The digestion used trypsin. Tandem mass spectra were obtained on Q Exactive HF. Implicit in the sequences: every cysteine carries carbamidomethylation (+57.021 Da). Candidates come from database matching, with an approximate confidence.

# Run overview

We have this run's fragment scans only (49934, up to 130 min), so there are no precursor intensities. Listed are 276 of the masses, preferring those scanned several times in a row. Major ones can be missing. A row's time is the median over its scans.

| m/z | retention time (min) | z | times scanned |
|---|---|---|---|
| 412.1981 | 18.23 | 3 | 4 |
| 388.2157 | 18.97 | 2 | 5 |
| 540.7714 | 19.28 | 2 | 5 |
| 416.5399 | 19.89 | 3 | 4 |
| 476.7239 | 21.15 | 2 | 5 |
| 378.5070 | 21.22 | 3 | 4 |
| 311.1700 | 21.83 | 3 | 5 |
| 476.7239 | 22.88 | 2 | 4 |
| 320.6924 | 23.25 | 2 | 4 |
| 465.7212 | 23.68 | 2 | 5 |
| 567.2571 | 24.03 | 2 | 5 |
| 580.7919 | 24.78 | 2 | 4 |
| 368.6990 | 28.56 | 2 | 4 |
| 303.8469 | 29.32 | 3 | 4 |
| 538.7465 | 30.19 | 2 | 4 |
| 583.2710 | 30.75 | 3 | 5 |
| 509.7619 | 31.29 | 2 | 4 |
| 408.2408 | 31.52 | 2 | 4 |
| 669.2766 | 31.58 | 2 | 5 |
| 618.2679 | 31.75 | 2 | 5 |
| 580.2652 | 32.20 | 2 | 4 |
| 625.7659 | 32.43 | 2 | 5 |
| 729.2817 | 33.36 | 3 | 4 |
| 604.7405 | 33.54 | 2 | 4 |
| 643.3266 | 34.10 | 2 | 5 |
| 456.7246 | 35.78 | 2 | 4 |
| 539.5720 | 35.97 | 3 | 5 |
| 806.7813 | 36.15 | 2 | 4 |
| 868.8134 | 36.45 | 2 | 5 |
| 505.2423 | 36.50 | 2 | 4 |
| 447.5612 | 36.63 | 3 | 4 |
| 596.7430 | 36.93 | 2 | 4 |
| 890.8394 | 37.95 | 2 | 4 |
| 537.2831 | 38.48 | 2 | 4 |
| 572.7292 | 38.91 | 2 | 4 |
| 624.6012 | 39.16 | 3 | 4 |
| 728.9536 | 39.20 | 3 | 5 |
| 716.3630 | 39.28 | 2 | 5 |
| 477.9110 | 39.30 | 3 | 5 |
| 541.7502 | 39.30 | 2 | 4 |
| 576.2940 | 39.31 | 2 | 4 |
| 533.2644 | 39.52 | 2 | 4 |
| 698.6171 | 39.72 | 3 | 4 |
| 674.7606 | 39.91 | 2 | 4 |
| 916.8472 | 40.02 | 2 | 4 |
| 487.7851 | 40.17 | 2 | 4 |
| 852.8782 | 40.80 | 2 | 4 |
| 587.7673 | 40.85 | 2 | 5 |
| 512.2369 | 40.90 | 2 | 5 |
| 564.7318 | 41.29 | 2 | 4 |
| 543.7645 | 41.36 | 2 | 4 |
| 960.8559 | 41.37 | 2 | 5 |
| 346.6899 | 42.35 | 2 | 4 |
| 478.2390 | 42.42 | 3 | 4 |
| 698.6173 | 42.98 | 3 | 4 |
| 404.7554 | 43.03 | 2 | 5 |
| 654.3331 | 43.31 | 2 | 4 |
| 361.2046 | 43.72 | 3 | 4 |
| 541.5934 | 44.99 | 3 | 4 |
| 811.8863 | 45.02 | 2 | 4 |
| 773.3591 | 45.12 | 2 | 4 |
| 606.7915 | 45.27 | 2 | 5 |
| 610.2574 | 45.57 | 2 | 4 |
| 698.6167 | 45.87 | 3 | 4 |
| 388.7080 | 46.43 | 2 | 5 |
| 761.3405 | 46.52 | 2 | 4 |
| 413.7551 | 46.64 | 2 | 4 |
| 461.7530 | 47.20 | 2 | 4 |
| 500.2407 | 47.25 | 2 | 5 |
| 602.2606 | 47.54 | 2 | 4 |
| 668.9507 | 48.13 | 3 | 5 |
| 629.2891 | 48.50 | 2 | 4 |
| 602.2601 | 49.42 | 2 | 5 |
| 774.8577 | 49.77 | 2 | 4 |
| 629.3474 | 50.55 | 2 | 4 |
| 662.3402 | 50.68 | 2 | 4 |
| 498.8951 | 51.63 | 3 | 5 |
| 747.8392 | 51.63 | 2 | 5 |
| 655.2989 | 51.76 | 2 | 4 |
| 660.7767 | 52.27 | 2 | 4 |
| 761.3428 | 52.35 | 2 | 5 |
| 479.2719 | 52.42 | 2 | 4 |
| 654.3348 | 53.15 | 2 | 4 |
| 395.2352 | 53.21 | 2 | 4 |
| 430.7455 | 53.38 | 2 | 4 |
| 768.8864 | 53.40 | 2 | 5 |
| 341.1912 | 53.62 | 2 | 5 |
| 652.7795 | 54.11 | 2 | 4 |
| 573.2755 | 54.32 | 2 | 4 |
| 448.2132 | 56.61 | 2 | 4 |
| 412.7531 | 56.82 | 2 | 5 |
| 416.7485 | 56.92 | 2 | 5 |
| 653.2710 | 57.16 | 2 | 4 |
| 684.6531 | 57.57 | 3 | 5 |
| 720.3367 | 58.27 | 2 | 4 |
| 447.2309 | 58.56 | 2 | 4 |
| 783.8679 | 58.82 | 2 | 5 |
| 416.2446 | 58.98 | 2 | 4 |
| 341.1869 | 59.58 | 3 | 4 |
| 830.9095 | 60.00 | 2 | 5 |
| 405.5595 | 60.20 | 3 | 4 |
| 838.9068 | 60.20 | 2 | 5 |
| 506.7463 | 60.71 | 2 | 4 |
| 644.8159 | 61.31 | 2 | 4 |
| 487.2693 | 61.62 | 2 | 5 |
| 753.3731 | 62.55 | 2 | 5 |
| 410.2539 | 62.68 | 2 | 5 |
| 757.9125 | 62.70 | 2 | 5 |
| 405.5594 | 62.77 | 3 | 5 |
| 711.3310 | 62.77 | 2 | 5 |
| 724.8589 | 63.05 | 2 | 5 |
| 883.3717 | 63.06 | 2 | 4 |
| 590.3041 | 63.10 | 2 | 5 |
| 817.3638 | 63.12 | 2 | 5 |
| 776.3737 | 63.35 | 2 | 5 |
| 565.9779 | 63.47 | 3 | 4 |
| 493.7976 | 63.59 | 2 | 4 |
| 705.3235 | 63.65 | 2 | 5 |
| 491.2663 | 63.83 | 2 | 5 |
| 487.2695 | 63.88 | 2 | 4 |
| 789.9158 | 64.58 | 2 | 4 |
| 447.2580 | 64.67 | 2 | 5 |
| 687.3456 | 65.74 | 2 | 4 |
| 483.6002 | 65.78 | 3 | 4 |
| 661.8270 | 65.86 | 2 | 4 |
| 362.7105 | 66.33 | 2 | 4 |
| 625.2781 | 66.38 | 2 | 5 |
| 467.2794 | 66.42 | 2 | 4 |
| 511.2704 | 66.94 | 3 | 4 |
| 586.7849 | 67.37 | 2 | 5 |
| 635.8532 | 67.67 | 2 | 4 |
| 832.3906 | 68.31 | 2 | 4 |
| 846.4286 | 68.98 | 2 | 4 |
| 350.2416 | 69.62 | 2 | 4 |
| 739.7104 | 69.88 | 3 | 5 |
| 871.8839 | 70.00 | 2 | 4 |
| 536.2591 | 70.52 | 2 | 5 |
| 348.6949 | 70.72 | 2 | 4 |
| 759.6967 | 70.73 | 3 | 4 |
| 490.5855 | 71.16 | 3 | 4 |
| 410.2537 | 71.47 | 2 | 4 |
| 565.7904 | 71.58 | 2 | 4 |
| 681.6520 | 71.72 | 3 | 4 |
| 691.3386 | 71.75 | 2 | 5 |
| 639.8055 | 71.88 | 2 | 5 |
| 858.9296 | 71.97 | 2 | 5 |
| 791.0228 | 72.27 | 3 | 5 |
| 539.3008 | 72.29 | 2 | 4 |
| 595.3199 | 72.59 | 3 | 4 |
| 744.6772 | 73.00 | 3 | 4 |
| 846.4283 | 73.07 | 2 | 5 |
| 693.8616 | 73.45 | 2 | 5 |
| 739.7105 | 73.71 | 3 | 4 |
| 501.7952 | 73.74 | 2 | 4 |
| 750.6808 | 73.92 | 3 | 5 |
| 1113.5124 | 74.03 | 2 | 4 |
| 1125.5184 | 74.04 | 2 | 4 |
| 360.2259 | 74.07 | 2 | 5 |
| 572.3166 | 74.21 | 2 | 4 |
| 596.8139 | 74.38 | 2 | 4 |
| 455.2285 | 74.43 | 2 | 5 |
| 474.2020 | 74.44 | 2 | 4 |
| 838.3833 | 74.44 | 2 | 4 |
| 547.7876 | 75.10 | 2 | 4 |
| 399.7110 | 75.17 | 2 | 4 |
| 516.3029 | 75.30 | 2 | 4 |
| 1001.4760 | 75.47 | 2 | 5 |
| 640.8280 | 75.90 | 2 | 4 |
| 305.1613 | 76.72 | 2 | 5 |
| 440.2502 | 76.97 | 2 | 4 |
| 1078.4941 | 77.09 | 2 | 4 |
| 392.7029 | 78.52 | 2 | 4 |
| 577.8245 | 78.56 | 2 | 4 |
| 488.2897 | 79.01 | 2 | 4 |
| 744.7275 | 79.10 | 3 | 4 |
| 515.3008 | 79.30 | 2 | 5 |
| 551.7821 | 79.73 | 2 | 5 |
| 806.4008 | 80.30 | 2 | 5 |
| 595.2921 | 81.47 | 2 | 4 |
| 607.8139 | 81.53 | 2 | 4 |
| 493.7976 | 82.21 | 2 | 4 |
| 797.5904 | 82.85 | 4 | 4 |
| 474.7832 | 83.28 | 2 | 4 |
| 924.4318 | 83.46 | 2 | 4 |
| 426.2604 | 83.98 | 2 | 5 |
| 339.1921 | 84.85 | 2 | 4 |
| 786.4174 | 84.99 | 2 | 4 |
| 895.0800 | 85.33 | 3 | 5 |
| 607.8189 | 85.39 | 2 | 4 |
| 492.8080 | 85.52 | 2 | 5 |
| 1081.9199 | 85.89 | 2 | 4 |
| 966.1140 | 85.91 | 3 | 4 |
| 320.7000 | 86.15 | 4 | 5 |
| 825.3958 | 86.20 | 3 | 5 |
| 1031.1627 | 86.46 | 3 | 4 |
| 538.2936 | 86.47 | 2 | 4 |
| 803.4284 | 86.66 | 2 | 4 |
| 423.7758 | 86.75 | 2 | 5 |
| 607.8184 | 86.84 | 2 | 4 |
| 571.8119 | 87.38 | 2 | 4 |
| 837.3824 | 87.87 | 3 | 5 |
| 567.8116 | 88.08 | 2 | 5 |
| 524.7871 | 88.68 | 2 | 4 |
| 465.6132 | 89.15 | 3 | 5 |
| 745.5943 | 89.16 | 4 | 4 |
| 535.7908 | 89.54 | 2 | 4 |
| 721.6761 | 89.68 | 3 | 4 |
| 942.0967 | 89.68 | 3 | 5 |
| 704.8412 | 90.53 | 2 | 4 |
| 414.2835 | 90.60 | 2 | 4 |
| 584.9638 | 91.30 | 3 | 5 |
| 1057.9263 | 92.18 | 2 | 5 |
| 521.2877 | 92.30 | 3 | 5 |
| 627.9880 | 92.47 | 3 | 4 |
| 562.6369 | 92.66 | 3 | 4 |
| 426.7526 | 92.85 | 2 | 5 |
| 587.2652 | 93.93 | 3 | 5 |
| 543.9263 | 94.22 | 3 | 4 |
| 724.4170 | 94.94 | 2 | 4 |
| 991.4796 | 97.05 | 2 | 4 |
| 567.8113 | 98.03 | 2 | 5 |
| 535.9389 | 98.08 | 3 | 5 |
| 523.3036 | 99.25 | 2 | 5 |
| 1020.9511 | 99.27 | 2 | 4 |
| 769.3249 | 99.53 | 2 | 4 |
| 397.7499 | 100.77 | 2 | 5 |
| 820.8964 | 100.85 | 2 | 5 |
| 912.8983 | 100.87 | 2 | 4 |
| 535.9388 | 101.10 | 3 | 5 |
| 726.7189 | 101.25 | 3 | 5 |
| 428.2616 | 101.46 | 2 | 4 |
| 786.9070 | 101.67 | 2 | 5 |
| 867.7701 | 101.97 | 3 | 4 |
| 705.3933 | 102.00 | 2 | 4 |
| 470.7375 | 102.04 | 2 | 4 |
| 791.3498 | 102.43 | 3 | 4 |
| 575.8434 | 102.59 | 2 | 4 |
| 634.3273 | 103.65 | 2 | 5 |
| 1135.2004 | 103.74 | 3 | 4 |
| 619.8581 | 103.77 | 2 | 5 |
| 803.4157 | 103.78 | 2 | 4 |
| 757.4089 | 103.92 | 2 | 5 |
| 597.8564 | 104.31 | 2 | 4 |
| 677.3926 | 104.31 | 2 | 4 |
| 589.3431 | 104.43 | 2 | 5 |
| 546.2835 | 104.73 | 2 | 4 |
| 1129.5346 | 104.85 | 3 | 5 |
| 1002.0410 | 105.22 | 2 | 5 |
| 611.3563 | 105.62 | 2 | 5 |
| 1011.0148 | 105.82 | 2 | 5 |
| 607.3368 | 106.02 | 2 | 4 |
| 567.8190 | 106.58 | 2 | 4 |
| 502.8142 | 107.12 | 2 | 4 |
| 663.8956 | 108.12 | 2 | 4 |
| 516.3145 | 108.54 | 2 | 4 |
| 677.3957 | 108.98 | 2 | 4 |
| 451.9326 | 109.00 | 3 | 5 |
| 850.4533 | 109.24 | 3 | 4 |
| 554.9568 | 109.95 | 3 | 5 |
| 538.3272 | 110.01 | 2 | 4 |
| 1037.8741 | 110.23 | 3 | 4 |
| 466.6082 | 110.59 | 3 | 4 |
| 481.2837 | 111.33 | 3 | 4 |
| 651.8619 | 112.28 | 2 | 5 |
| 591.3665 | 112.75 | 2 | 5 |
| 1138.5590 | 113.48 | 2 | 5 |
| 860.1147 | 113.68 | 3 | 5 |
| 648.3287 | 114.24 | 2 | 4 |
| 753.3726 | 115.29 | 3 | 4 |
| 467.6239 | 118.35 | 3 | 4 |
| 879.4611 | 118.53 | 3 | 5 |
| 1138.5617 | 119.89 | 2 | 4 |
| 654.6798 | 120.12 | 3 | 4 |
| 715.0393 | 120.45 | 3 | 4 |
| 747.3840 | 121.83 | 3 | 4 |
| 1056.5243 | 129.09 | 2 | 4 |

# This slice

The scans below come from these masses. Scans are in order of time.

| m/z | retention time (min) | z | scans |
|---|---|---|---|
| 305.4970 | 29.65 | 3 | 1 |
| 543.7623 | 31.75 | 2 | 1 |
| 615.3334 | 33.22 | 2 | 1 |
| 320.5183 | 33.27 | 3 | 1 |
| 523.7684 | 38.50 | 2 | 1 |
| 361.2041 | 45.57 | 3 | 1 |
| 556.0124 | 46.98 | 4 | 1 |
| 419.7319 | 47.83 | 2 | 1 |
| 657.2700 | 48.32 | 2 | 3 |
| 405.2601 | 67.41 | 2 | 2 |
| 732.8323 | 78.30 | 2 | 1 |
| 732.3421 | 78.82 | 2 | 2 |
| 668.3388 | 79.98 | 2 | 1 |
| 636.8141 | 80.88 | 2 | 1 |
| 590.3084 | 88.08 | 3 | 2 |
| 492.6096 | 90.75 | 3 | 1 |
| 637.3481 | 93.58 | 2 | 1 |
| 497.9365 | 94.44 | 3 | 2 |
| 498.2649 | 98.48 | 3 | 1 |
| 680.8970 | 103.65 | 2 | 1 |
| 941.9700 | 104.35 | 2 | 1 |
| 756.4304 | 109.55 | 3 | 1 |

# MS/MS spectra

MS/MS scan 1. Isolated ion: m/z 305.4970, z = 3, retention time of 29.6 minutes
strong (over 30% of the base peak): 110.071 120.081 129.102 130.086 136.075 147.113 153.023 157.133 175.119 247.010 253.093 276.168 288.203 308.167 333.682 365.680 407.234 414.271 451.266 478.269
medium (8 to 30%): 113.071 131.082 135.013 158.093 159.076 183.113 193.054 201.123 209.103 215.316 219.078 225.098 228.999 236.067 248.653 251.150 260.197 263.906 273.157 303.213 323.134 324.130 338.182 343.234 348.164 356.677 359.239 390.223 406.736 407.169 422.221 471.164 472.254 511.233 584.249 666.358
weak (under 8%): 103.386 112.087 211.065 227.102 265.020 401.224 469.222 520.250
Peptide: ALDHAM(+15.99)IK
Confidence in the match: 99%
Fragment assignments: 129.102 y1-18, 147.113 y1, 308.167 y5(2+), 110.071 immonium H, 130.086 y1-17, 407.234 y3, 365.680 y6(2+), 157.133 a2, 478.269 y4, 276.168 y5-64(2+), 333.682 y6-64(2+), 414.271 y4-64, 324.130 internal DHA, 666.358 y6-64, 260.197 y2, 422.221 y7(2+), 356.677 y6-18(2+), 471.164 internal DHAM(+15.99), 343.234 y3-64, 390.223 y7-64(2+), 469.222 internal HAM(+15.99)I

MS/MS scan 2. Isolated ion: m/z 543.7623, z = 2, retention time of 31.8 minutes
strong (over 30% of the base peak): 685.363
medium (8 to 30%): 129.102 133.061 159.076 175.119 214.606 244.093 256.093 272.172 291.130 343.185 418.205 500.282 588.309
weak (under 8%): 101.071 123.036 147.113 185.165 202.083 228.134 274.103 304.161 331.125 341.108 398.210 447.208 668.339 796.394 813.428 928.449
Peptide: ASDQPGLNER
Confidence in the match: 99%
Fragment assignments: 685.363 y6, 175.119 y1, 244.093 internal DQ, 343.185 y6(2+), 588.309 y5, 256.093 b3-18, 159.076 b2, 418.205 y3, 796.394 y7-17, 928.449 y8, 101.071 immonium Q, 274.103 b3, 228.134 internal LN, 668.339 y6-17, 304.161 y2, 813.428 y7, 398.210 y7-18(2+), 331.125 internal SDQ

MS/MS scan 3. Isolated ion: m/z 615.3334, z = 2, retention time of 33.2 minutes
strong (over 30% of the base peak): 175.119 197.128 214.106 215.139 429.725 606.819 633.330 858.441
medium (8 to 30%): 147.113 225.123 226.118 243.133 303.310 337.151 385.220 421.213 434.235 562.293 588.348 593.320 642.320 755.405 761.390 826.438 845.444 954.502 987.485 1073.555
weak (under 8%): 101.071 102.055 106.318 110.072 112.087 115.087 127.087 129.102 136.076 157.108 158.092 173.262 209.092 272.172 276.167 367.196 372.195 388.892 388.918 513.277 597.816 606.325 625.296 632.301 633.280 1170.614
Peptide: RVEQELAQTR
Confidence in the match: 99%
Fragment assignments: 606.819 parent-17(2+), 175.119 y1, 826.438 b7, 954.502 b8, 755.405 b6, 1073.555 y9, 845.444 y7, 642.320 b5, 588.348 y5, 385.220 b3, 157.108 y1-18, 112.087 immonium R-17, 158.092 y1-17, 102.055 immonium E, 276.167 y2, 513.277 b4, 606.325 parent-18(2+), 625.296 b5-17, 101.071 immonium Q
Likely co-fragmented peptide: EIEPQAQSATR, 2+, precursor 615.31. Ions: 243.133 b2, 434.235 y4, 562.293 y5, 633.330 y6, 761.390 y7, 858.441 y8, 987.485 y9

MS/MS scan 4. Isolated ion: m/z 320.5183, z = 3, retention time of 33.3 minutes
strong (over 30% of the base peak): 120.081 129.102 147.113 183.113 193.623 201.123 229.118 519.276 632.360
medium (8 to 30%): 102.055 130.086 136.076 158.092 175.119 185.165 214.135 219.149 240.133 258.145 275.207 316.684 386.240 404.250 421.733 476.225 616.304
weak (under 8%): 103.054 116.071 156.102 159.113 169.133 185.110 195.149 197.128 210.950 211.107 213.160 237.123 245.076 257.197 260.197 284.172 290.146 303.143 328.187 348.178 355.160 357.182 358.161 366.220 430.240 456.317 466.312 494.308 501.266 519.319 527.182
Peptide: VEVLDEKK
Confidence in the match: 99%
Fragment assignments: 201.123 a2, 129.102 y1-18, 632.360 y5, 519.276 y4, 229.118 b2, 193.623 y3-18(2+), 147.113 y1, 275.207 y2, 240.133 internal EK-18, 185.165 internal VL-28, 404.250 y3, 130.086 y1-17, 421.733 y7-18(2+), 386.240 y3-18, 102.055 immonium E, 258.145 internal EK, 316.684 y5(2+), 328.187 b3, 358.161 internal LDE, 211.107 b2-18, 213.160 internal VL, 501.266 y4-18, 366.220 y6(2+), 257.197 y2-18, 245.076 internal DE

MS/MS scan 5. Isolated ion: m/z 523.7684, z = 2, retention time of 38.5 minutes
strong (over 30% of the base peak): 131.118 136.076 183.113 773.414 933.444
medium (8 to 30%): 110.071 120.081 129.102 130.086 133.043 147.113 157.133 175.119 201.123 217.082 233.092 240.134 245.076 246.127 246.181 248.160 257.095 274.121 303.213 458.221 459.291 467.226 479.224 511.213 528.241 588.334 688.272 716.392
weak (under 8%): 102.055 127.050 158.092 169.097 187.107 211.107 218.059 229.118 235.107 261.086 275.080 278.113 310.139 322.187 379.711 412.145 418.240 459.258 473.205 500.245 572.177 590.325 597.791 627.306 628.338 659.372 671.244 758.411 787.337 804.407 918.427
Peptide: ICGGAENVVK
Confidence in the match: 99%
Fragment assignments: 773.414 y8, 933.444 y9, 467.226 y9(2+), 147.113 y1, 129.102 y1-18, 274.121 b2, 716.392 y7, 246.181 y2, 246.127 a2, 133.043 immonium C(cam), 459.291 y4, 130.086 y1-17, 458.221 y9-18(2+), 588.334 y5, 102.055 immonium E, 659.372 y6, 275.080 internal CGG

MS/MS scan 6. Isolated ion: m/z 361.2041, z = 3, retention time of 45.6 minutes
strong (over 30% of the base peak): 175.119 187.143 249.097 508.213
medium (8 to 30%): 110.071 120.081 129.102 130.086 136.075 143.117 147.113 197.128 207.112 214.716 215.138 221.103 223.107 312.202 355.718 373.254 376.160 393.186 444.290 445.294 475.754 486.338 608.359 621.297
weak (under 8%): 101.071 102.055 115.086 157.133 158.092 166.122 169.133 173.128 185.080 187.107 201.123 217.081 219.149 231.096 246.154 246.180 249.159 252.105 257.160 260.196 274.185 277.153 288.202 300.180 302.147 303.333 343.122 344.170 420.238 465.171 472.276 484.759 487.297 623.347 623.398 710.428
Peptide: LEESHIVVR
Confidence in the match: 99%
Fragment assignments: 175.119 y1, 373.254 y3, 486.338 y4, 475.754 y8-18(2+), 215.138 a2, 110.071 immonium H, 312.202 y5(2+), 355.718 y6(2+), 158.092 y1-17, 710.428 y6, 274.185 y2, 102.055 immonium E, 623.398 y5, 484.759 y8(2+), 420.238 y7(2+), 257.160 y2-17

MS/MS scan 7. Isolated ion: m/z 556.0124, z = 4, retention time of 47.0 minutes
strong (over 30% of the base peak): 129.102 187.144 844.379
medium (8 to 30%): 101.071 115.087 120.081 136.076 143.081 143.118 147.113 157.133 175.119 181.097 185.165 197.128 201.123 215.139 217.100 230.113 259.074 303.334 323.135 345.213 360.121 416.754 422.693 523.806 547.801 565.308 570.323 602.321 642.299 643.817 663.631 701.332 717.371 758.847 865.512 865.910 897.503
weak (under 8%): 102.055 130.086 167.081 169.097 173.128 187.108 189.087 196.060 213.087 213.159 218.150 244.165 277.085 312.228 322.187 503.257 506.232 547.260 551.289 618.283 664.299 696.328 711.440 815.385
Peptide: TLEM(+15.99)TLDDGEKKPEDEAQR
Confidence in the match: 99%
Fragment assignments: 187.144 a2, 844.379 y7, 215.139 b2, 175.119 y1, 758.847 y13(2+), 865.910 y15(2+), 643.817 y11(2+), 701.332 y12(2+), 197.128 b2-18, 422.693 y7(2+), 101.071 immonium Q, 259.074 internal EM(+15.99)-18, 102.055 immonium E, 815.385 y14(2+), 503.257 y4, 277.085 internal EM(+15.99), 506.232 y13(3+), 618.283 y5

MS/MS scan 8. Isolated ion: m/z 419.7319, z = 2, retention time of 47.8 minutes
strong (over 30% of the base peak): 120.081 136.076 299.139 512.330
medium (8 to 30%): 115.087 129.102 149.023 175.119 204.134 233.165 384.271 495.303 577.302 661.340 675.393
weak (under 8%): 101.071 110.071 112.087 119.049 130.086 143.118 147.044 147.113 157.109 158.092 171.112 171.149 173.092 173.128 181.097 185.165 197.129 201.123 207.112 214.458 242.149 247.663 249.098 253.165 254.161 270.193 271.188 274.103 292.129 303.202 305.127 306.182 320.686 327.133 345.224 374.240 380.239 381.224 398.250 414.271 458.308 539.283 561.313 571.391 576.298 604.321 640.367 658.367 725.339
Peptide: unassigned

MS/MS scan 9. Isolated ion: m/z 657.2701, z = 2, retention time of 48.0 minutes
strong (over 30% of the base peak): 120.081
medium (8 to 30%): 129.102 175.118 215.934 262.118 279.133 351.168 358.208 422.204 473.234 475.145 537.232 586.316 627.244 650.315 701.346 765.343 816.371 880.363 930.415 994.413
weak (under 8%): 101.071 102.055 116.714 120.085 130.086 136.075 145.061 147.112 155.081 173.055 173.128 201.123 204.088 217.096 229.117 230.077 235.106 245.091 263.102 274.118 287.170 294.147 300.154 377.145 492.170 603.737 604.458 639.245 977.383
Peptide: GDFNDDIDAGM(+15.99)K
Confidence in the match: 99%
Fragment assignments: 120.081 immonium F, 537.232 y5, 422.204 y4, 473.234 y5-64, 351.168 y3, 880.363 y8, 129.102 y1-18, 358.208 y4-64, 930.415 y9-64, 701.346 y7-64, 765.343 y7, 262.118 internal FN, 994.413 y9, 650.315 y6, 586.316 y6-64, 816.371 y8-64, 294.147 y2, 287.170 y3-64, 377.145 internal DFN, 235.106 internal DF-28, 145.061 a2, 230.077 internal ND, 977.383 y9-17, 173.055 b2, 130.086 y1-17, 147.112 y1, 492.170 internal DFND, 300.154 internal IDA, 229.117 internal DI, 263.102 internal DF, 201.123 internal DI-28

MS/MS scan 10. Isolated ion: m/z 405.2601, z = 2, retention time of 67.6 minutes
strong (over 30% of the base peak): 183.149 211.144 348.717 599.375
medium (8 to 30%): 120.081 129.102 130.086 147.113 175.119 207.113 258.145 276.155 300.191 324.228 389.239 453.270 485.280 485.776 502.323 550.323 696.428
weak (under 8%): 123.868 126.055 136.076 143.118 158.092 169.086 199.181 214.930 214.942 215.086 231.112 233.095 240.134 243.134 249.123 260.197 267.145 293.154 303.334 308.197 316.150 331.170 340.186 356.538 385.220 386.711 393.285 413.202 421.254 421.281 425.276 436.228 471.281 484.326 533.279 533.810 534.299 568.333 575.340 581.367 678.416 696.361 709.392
Peptide: LPPLIEK
Confidence in the match: 99%
Fragment assignments: 599.375 y5, 348.717 y6(2+), 183.149 a2, 211.144 b2, 696.428 y6, 389.239 y3, 129.102 y1-18, 147.113 y1, 453.270 internal PLIE, 276.155 y2, 324.228 internal PLI, 300.191 y5(2+), 502.323 y4, 258.145 y2-18, 550.323 internal PPLIE, 130.086 y1-17, 421.281 b4, 308.197 b3, 243.134 internal IE, 581.367 y5-18, 678.416 y6-18, 393.285 a4

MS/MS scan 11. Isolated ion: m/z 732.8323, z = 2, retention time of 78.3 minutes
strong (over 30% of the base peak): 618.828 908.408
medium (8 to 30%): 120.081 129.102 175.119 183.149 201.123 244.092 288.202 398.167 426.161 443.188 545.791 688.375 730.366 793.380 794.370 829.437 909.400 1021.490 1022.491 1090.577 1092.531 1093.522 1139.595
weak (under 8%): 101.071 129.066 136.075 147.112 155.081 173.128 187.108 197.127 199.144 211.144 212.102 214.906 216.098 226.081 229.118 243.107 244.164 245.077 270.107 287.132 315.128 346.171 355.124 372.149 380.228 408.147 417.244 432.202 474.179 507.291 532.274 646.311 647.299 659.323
Peptide: GANEAIDFN(+0.98)DELR
Confidence in the match: 60%
Other possibilities: GAN(+0.98)EAIDFNDELR (30%)
The fragments leave the site open.
Fragment assignments, taking the likeliest candidate: 1022.491 y8, 175.119 y1, 909.400 y7, 1093.522 y9, 288.202 y2, 794.370 y6, 120.081 immonium F, 443.188 b5, 426.161 b5-17, 226.081 b3-17, 417.244 y3, 647.299 y5, 315.128 internal ANE, 355.124 b4-17, 129.066 b2, 532.274 y4, 243.107 b3, 101.071 a2, 372.149 b4

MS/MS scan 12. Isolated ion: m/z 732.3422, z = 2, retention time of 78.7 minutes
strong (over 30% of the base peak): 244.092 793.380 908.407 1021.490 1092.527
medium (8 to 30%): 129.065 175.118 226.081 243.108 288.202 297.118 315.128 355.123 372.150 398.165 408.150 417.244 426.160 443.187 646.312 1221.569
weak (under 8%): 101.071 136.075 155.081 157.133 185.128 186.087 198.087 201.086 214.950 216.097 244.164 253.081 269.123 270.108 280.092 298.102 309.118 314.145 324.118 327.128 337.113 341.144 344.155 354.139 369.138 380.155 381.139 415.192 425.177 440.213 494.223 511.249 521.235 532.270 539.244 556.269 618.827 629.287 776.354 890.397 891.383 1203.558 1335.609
Peptide: GANEAIDFNDELR
Confidence in the match: 99%
Fragment assignments: 908.407 y7, 1021.490 y8, 1092.527 y9, 793.380 y6, 244.092 internal NE, 315.128 internal ANE, 243.108 b3, 646.312 y5, 426.160 b5-17, 355.123 b4-17, 417.244 y3, 226.081 b3-17, 443.187 b5, 288.202 y2, 175.118 y1, 372.150 b4, 1221.569 y10, 297.118 internal ANE-18, 129.065 b2, 532.270 y4, 511.249 y8(2+), 216.097 internal NE-28, 344.155 a4, 101.071 a2, 891.383 y7-17, 354.139 b4-18, 556.269 b6, 425.177 b5-18, 415.192 a5, 1203.558 y10-18, 186.087 internal AN, 157.133 internal AI-28, 890.397 y7-18, 629.287 y5-17, 201.086 internal EA, 1335.609 y11, 185.128 internal AI, 776.354 y6-17, 539.244 b6-17

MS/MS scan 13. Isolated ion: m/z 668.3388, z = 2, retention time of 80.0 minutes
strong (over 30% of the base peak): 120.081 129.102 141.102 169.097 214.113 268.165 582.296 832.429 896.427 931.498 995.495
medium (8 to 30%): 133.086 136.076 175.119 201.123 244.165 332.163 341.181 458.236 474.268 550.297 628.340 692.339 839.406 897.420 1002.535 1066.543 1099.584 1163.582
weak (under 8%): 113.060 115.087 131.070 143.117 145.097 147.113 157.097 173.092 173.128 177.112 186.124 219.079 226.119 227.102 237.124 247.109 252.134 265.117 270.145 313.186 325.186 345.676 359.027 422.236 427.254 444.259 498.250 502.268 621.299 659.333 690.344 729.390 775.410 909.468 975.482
Peptide: ATPAVGFAM(+15.99)GLER
Confidence in the match: 99%
Fragment assignments: 896.427 y8, 832.429 y8-64, 582.296 y11(2+), 995.495 y9, 268.165 internal PAV, 931.498 y9-64, 120.081 immonium F, 175.119 y1, 692.339 y6, 839.406 y7, 550.297 y11-64(2+), 1099.584 y11-64, 628.340 y6-64, 1002.535 y10-64, 341.181 b4, 1163.582 y11, 474.268 y4, 173.092 b2, 775.410 y7-64, 498.250 y9(2+), 313.186 a4, 270.145 b3, 325.186 internal PAVG, 621.299 y5, 422.236 b5-18, 145.097 a2, 252.134 b3-18, 659.333 parent-18(2+)

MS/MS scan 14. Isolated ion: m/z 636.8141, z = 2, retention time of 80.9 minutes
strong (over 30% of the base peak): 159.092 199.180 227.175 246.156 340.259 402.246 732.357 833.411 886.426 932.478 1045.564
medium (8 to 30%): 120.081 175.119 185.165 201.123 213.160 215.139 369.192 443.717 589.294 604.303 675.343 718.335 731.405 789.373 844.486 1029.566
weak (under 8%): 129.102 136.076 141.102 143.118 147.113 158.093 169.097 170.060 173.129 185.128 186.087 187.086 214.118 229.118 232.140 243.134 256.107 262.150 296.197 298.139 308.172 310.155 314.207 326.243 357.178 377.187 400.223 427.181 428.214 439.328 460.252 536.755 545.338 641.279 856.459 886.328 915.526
Peptide: LSWPAEEVDAR
Confidence in the match: 99%
Fragment assignments: 886.426 y8, 159.092 immonium W, 246.156 y2, 175.119 y1, 443.717 y8(2+), 789.373 y7, 201.123 b2, 718.335 y6, 369.192 b3-18, 589.294 y5, 427.181 internal PAEE, 173.129 a2, 158.093 y1-17, 298.139 internal PAE, 641.279 internal PAEEVD, 460.252 y4, 536.755 y9(2+)
Likely co-fragmented peptide: IILVTGASDGIGR, 2+, precursor 636.37. Ions: 227.175 b2, 232.140 y2, 340.259 b3, 402.246 y4, 439.328 b4, 604.303 y6, 675.343 y7, 833.411 y9, 932.478 y10, 1045.564 y11

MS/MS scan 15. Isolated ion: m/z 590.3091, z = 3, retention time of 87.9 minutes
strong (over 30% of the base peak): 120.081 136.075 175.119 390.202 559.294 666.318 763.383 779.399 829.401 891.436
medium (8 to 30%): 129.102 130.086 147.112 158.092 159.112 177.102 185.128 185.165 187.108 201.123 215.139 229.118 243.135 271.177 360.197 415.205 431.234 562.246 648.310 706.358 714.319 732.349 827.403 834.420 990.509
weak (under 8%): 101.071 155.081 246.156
Peptide: EHTLNALVGAGFGAAGQR
Confidence in the match: 99%
Fragment assignments: 559.294 y6, 120.081 immonium F, 763.383 y8, 175.119 y1, 666.318 b6, 891.436 y10, 779.399 b7, 390.202 b7(2+), 431.234 y4, 648.310 b6-18, 706.358 y7, 215.139 internal TL, 834.420 y9, 990.509 y11, 158.092 y1-17, 360.197 y3, 185.128 internal AL, 101.071 immonium Q

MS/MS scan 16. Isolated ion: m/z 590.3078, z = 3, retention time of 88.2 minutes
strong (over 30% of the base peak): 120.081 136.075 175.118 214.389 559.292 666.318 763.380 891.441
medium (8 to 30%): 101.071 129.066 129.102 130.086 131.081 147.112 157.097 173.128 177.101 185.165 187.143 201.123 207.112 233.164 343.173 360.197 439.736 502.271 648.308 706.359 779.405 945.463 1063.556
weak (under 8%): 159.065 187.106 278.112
Same precursor as scan 15 and at about the same time. The peaks in common include that scan's b6, b7, y1, y3, y6, y7, y8 and y10.
Peptide: EHTLNALVGAGFGAAGQR
Confidence in the match: 99%
Fragment assignments: 120.081 immonium F, 559.292 y6, 891.441 y10, 763.380 y8, 666.318 b6, 175.118 y1, 779.405 b7, 129.102 internal VG-28, 502.271 y5, 648.308 b6-18, 706.359 y7, 360.197 y3, 101.071 immonium Q, 129.066 internal GA, 157.097 internal VG, 1063.556 b11, 343.173 y3-17, 439.736 b8(2+)

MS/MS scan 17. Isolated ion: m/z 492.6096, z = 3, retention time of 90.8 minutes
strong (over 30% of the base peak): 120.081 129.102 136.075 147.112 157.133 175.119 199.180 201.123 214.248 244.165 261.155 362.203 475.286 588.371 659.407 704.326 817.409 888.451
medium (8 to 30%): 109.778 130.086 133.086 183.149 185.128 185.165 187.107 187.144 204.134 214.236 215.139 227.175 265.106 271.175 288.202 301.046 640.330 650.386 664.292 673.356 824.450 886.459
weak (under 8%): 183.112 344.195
Peptide: KAM(+15.99)LEDIAILTGGK
Confidence in the match: 99%
Fragment assignments: 704.326 b6, 362.203 y4, 475.286 y5, 129.102 y1-18, 588.371 y6, 261.155 y3, 659.407 y7, 147.112 y1, 157.133 internal IA-28, 888.451 b8, 817.409 b7, 199.180 internal IL-28, 640.330 b6-64, 185.128 internal IA, 187.144 internal LT-28, 215.139 internal LT, 130.086 y1-17, 204.134 y2, 824.450 b8-64, 187.107 y2-17, 227.175 internal IL, 183.112 b2-17, 344.195 y4-18

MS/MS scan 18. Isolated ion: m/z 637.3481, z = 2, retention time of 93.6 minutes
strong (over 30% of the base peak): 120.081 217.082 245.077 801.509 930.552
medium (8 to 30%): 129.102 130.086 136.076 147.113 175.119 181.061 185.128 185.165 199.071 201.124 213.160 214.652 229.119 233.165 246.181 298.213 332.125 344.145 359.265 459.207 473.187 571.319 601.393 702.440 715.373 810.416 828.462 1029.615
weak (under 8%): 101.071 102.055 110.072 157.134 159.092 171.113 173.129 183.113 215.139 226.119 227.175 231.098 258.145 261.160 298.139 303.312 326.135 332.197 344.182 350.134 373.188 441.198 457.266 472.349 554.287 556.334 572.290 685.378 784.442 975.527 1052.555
Peptide: DEVEVTEILVK
Confidence in the match: 99%
Fragment assignments: 245.077 b2, 217.082 a2, 930.552 y8, 801.509 y7, 702.440 y6, 229.119 internal EV, 201.124 internal VT, 344.145 b3, 147.113 y1, 129.102 y1-18, 185.165 internal LV-28, 359.265 y3, 571.319 y10-17(2+), 1029.615 y9, 130.086 y1-17, 246.181 y2, 473.187 b4, 601.393 y5, 459.207 internal EVTE, 213.160 internal LV, 472.349 y4, 344.182 internal TEI, 457.266 y8-17(2+), 183.113 internal VT-18, 227.175 internal IL, 231.098 internal TE, 102.055 immonium E, 173.129 internal VT-28, 326.135 b3-18

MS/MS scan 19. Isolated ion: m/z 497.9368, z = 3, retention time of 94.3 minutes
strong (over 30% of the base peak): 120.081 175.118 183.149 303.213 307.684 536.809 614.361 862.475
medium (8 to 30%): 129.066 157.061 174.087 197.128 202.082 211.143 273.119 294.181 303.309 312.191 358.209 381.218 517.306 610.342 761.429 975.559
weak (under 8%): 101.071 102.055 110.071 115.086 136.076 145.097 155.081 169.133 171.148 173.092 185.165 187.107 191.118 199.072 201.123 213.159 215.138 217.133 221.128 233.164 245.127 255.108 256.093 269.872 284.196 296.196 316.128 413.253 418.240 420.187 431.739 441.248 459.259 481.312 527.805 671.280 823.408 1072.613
Peptide: NSAFPLTFPVDKR
Confidence in the match: 99%
Fragment assignments: 120.081 immonium F, 614.361 y5, 303.213 y2, 862.475 y7, 175.118 y1, 536.809 y9(2+), 307.684 y5(2+), 183.149 internal PL-28, 202.082 b2, 211.143 internal PL, 174.087 a2, 761.429 y6, 273.119 b3, 294.181 internal PLT-18, 358.209 internal FPL, 312.191 internal PLT, 381.218 y6(2+), 975.559 y8, 197.128 internal PV, 610.342 y10(2+), 517.306 y4, 255.108 b3-18, 169.133 internal PV-28, 215.138 internal LT, 459.259 internal FPLT, 1072.613 y9, 527.805 y9-18(2+), 245.127 a3, 256.093 b3-17, 418.240 y3, 420.187 b4, 431.739 y7(2+)

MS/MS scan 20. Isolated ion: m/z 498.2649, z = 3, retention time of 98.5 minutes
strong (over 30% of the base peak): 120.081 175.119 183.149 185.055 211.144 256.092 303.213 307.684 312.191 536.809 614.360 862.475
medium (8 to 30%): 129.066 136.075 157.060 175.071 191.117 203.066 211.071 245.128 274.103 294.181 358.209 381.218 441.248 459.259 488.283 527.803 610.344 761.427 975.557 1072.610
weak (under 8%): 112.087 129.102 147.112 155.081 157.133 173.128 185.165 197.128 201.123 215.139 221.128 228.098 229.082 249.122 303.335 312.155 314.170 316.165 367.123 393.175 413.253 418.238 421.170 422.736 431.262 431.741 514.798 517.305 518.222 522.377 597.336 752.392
Relative to scan 19, this peptide measures about 0.98 Da heavier. The peaks in common include scan 19's y6, y6(2+), y7, y7(2+), y8, y9, y9(2+) and y10(2+). Shifted by that mass: scan 19's b2 to 203.066, b3 to 274.103, b4 to 421.170.
Peptide: N(+0.98)SAFPLTFPVDKR
Confidence in the match: 99%
Fragment assignments: 120.081 immonium F, 303.213 y2, 614.360 y5, 862.475 y7, 536.809 y9(2+), 183.149 internal PL-28, 256.092 b3-18, 175.119 y1, 211.144 internal PL, 307.684 y5(2+), 312.191 internal PLT, 185.055 b2-18, 761.427 y6, 274.103 b3, 175.071 a2, 975.557 y8, 294.181 internal PLT-18, 203.066 b2, 358.209 internal FPL, 459.259 internal FPLT, 1072.610 y9, 527.803 y9-18(2+), 381.218 y6(2+), 245.128 internal FP, 610.344 y10(2+), 488.283 y8(2+), 221.128 internal TF-28, 393.175 a4, 312.155 internal PVD, 517.305 y4, 418.238 y3, 197.128 internal PV, 597.336 y5-17, 421.170 b4, 422.736 y7-18(2+), 215.139 internal LT, 316.165 internal AFP, 518.222 b5, 431.741 y7(2+), 112.087 immonium R-17, 249.122 internal TF

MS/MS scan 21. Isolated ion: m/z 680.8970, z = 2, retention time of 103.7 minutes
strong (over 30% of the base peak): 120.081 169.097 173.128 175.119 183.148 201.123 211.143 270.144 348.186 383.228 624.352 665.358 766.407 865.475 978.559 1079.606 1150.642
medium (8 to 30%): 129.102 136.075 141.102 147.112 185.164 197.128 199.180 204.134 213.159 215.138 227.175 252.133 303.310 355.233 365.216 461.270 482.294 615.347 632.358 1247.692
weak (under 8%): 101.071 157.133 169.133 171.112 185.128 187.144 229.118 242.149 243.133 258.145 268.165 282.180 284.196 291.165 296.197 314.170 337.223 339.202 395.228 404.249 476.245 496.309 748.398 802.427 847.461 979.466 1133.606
Peptide: IPATIVTGFLGSGK
Confidence in the match: 99%
Fragment assignments: 865.475 y9, 766.407 y8, 169.097 internal PA, 1079.606 y11, 270.144 internal PAT, 120.081 immonium F, 1150.642 y12, 665.358 y7, 624.352 y13(2+), 978.559 y10, 201.123 internal VT, 173.128 internal VT-28, 211.143 b2, 348.186 y4, 383.228 b4, 183.148 a2, 615.347 y13-18(2+), 129.102 y1-18, 365.216 b4-18, 204.134 y2, 252.133 internal PAT-18, 141.102 internal PA-28, 461.270 y5, 197.128 internal TI-18, 355.233 a4, 147.112 y1, 185.164 internal IV-28, 215.138 internal TI, 1247.692 y13, 213.159 internal IV, 482.294 internal PATIV, 496.309 b5, 291.165 y3, 171.112 internal LG, 282.180 b3, 187.144 internal TI-28, 748.398 y8-18, 1133.606 y12-17, 847.461 y9-18, 258.145 internal VTG

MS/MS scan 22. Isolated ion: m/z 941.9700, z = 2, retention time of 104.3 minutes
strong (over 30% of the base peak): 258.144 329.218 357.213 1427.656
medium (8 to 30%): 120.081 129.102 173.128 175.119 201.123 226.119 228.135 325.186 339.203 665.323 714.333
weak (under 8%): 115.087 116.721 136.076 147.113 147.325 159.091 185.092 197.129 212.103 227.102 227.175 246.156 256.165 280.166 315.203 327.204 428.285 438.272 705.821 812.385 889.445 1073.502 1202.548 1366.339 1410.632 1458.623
Peptide: SIGVVPQEFNFNQFEK
Confidence in the match: 99%
Fragment assignments: 1427.656 y11, 258.144 b3, 357.213 b4, 329.218 a4, 714.333 y11(2+), 173.128 a2, 120.081 immonium F, 201.123 b2, 325.186 internal VPQ, 226.119 internal PQ, 129.102 y1-18, 665.323 y5, 339.203 b4-18, 1202.548 y9, 1073.502 y8, 1410.632 y11-17, 438.272 b5-18, 705.821 y11-17(2+), 812.385 y6, 889.445 y15-18(2+), 197.129 internal VP, 147.113 y1, 256.165 internal GVV

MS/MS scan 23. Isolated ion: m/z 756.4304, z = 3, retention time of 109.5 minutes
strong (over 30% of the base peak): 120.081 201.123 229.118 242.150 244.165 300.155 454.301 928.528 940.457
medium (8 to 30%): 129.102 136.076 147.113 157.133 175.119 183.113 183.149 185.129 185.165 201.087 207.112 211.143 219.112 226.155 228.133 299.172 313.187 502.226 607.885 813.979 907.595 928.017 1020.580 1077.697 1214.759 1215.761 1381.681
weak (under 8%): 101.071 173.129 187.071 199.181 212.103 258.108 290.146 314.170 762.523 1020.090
Peptide: VEALNNDPSIHGILVQLPLPK
Confidence in the match: 99%
Fragment assignments: 229.118 b2, 244.165 y2, 201.123 a2, 300.155 b3, 454.301 y4, 242.150 internal QL, 129.102 y1-18, 928.017 y17(2+), 907.595 y8, 157.133 internal AL-28, 147.113 y1, 211.143 internal LP, 183.149 internal LP-28, 1077.697 y10, 185.129 internal AL, 1215.761 y11 iso1, 228.133 internal LN, 1214.759 y11, 299.172 internal ALN, 201.087 internal EA, 813.979 y15(2+), 607.885 y11(2+), 226.155 y2-18, 1020.090 y19(2+), 314.170 internal EAL, 101.071 immonium Q

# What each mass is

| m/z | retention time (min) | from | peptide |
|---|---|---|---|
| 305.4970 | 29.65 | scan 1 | ALDHAM(+15.99)IK |
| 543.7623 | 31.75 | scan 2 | ASDQPGLNER |
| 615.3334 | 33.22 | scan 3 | RVEQELAQTR |
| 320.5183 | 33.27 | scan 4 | VEVLDEKK |
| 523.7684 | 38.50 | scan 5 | ICGGAENVVK |
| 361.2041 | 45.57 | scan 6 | LEESHIVVR |
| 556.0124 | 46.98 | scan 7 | TLEM(+15.99)TLDDGEKKPEDEAQR |
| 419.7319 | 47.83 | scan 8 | no label |
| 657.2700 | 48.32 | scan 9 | GDFNDDIDAGM(+15.99)K |
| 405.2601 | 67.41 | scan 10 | LPPLIEK |
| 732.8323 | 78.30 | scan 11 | GANEAIDFN(+0.98)DELR (site uncertain) |
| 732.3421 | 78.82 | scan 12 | GANEAIDFNDELR |
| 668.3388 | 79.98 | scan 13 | ATPAVGFAM(+15.99)GLER |
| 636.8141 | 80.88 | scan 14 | LSWPAEEVDAR |
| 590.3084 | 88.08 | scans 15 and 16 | EHTLNALVGAGFGAAGQR |
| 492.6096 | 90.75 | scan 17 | KAM(+15.99)LEDIAILTGGK |
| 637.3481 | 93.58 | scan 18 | DEVEVTEILVK |
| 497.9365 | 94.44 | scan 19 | NSAFPLTFPVDKR |
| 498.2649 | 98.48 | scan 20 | N(+0.98)SAFPLTFPVDKR |
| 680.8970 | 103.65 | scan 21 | IPATIVTGFLGSGK |
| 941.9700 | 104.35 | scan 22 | SIGVVPQEFNFNQFEK |
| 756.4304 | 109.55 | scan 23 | VEALNNDPSIHGILVQLPLPK |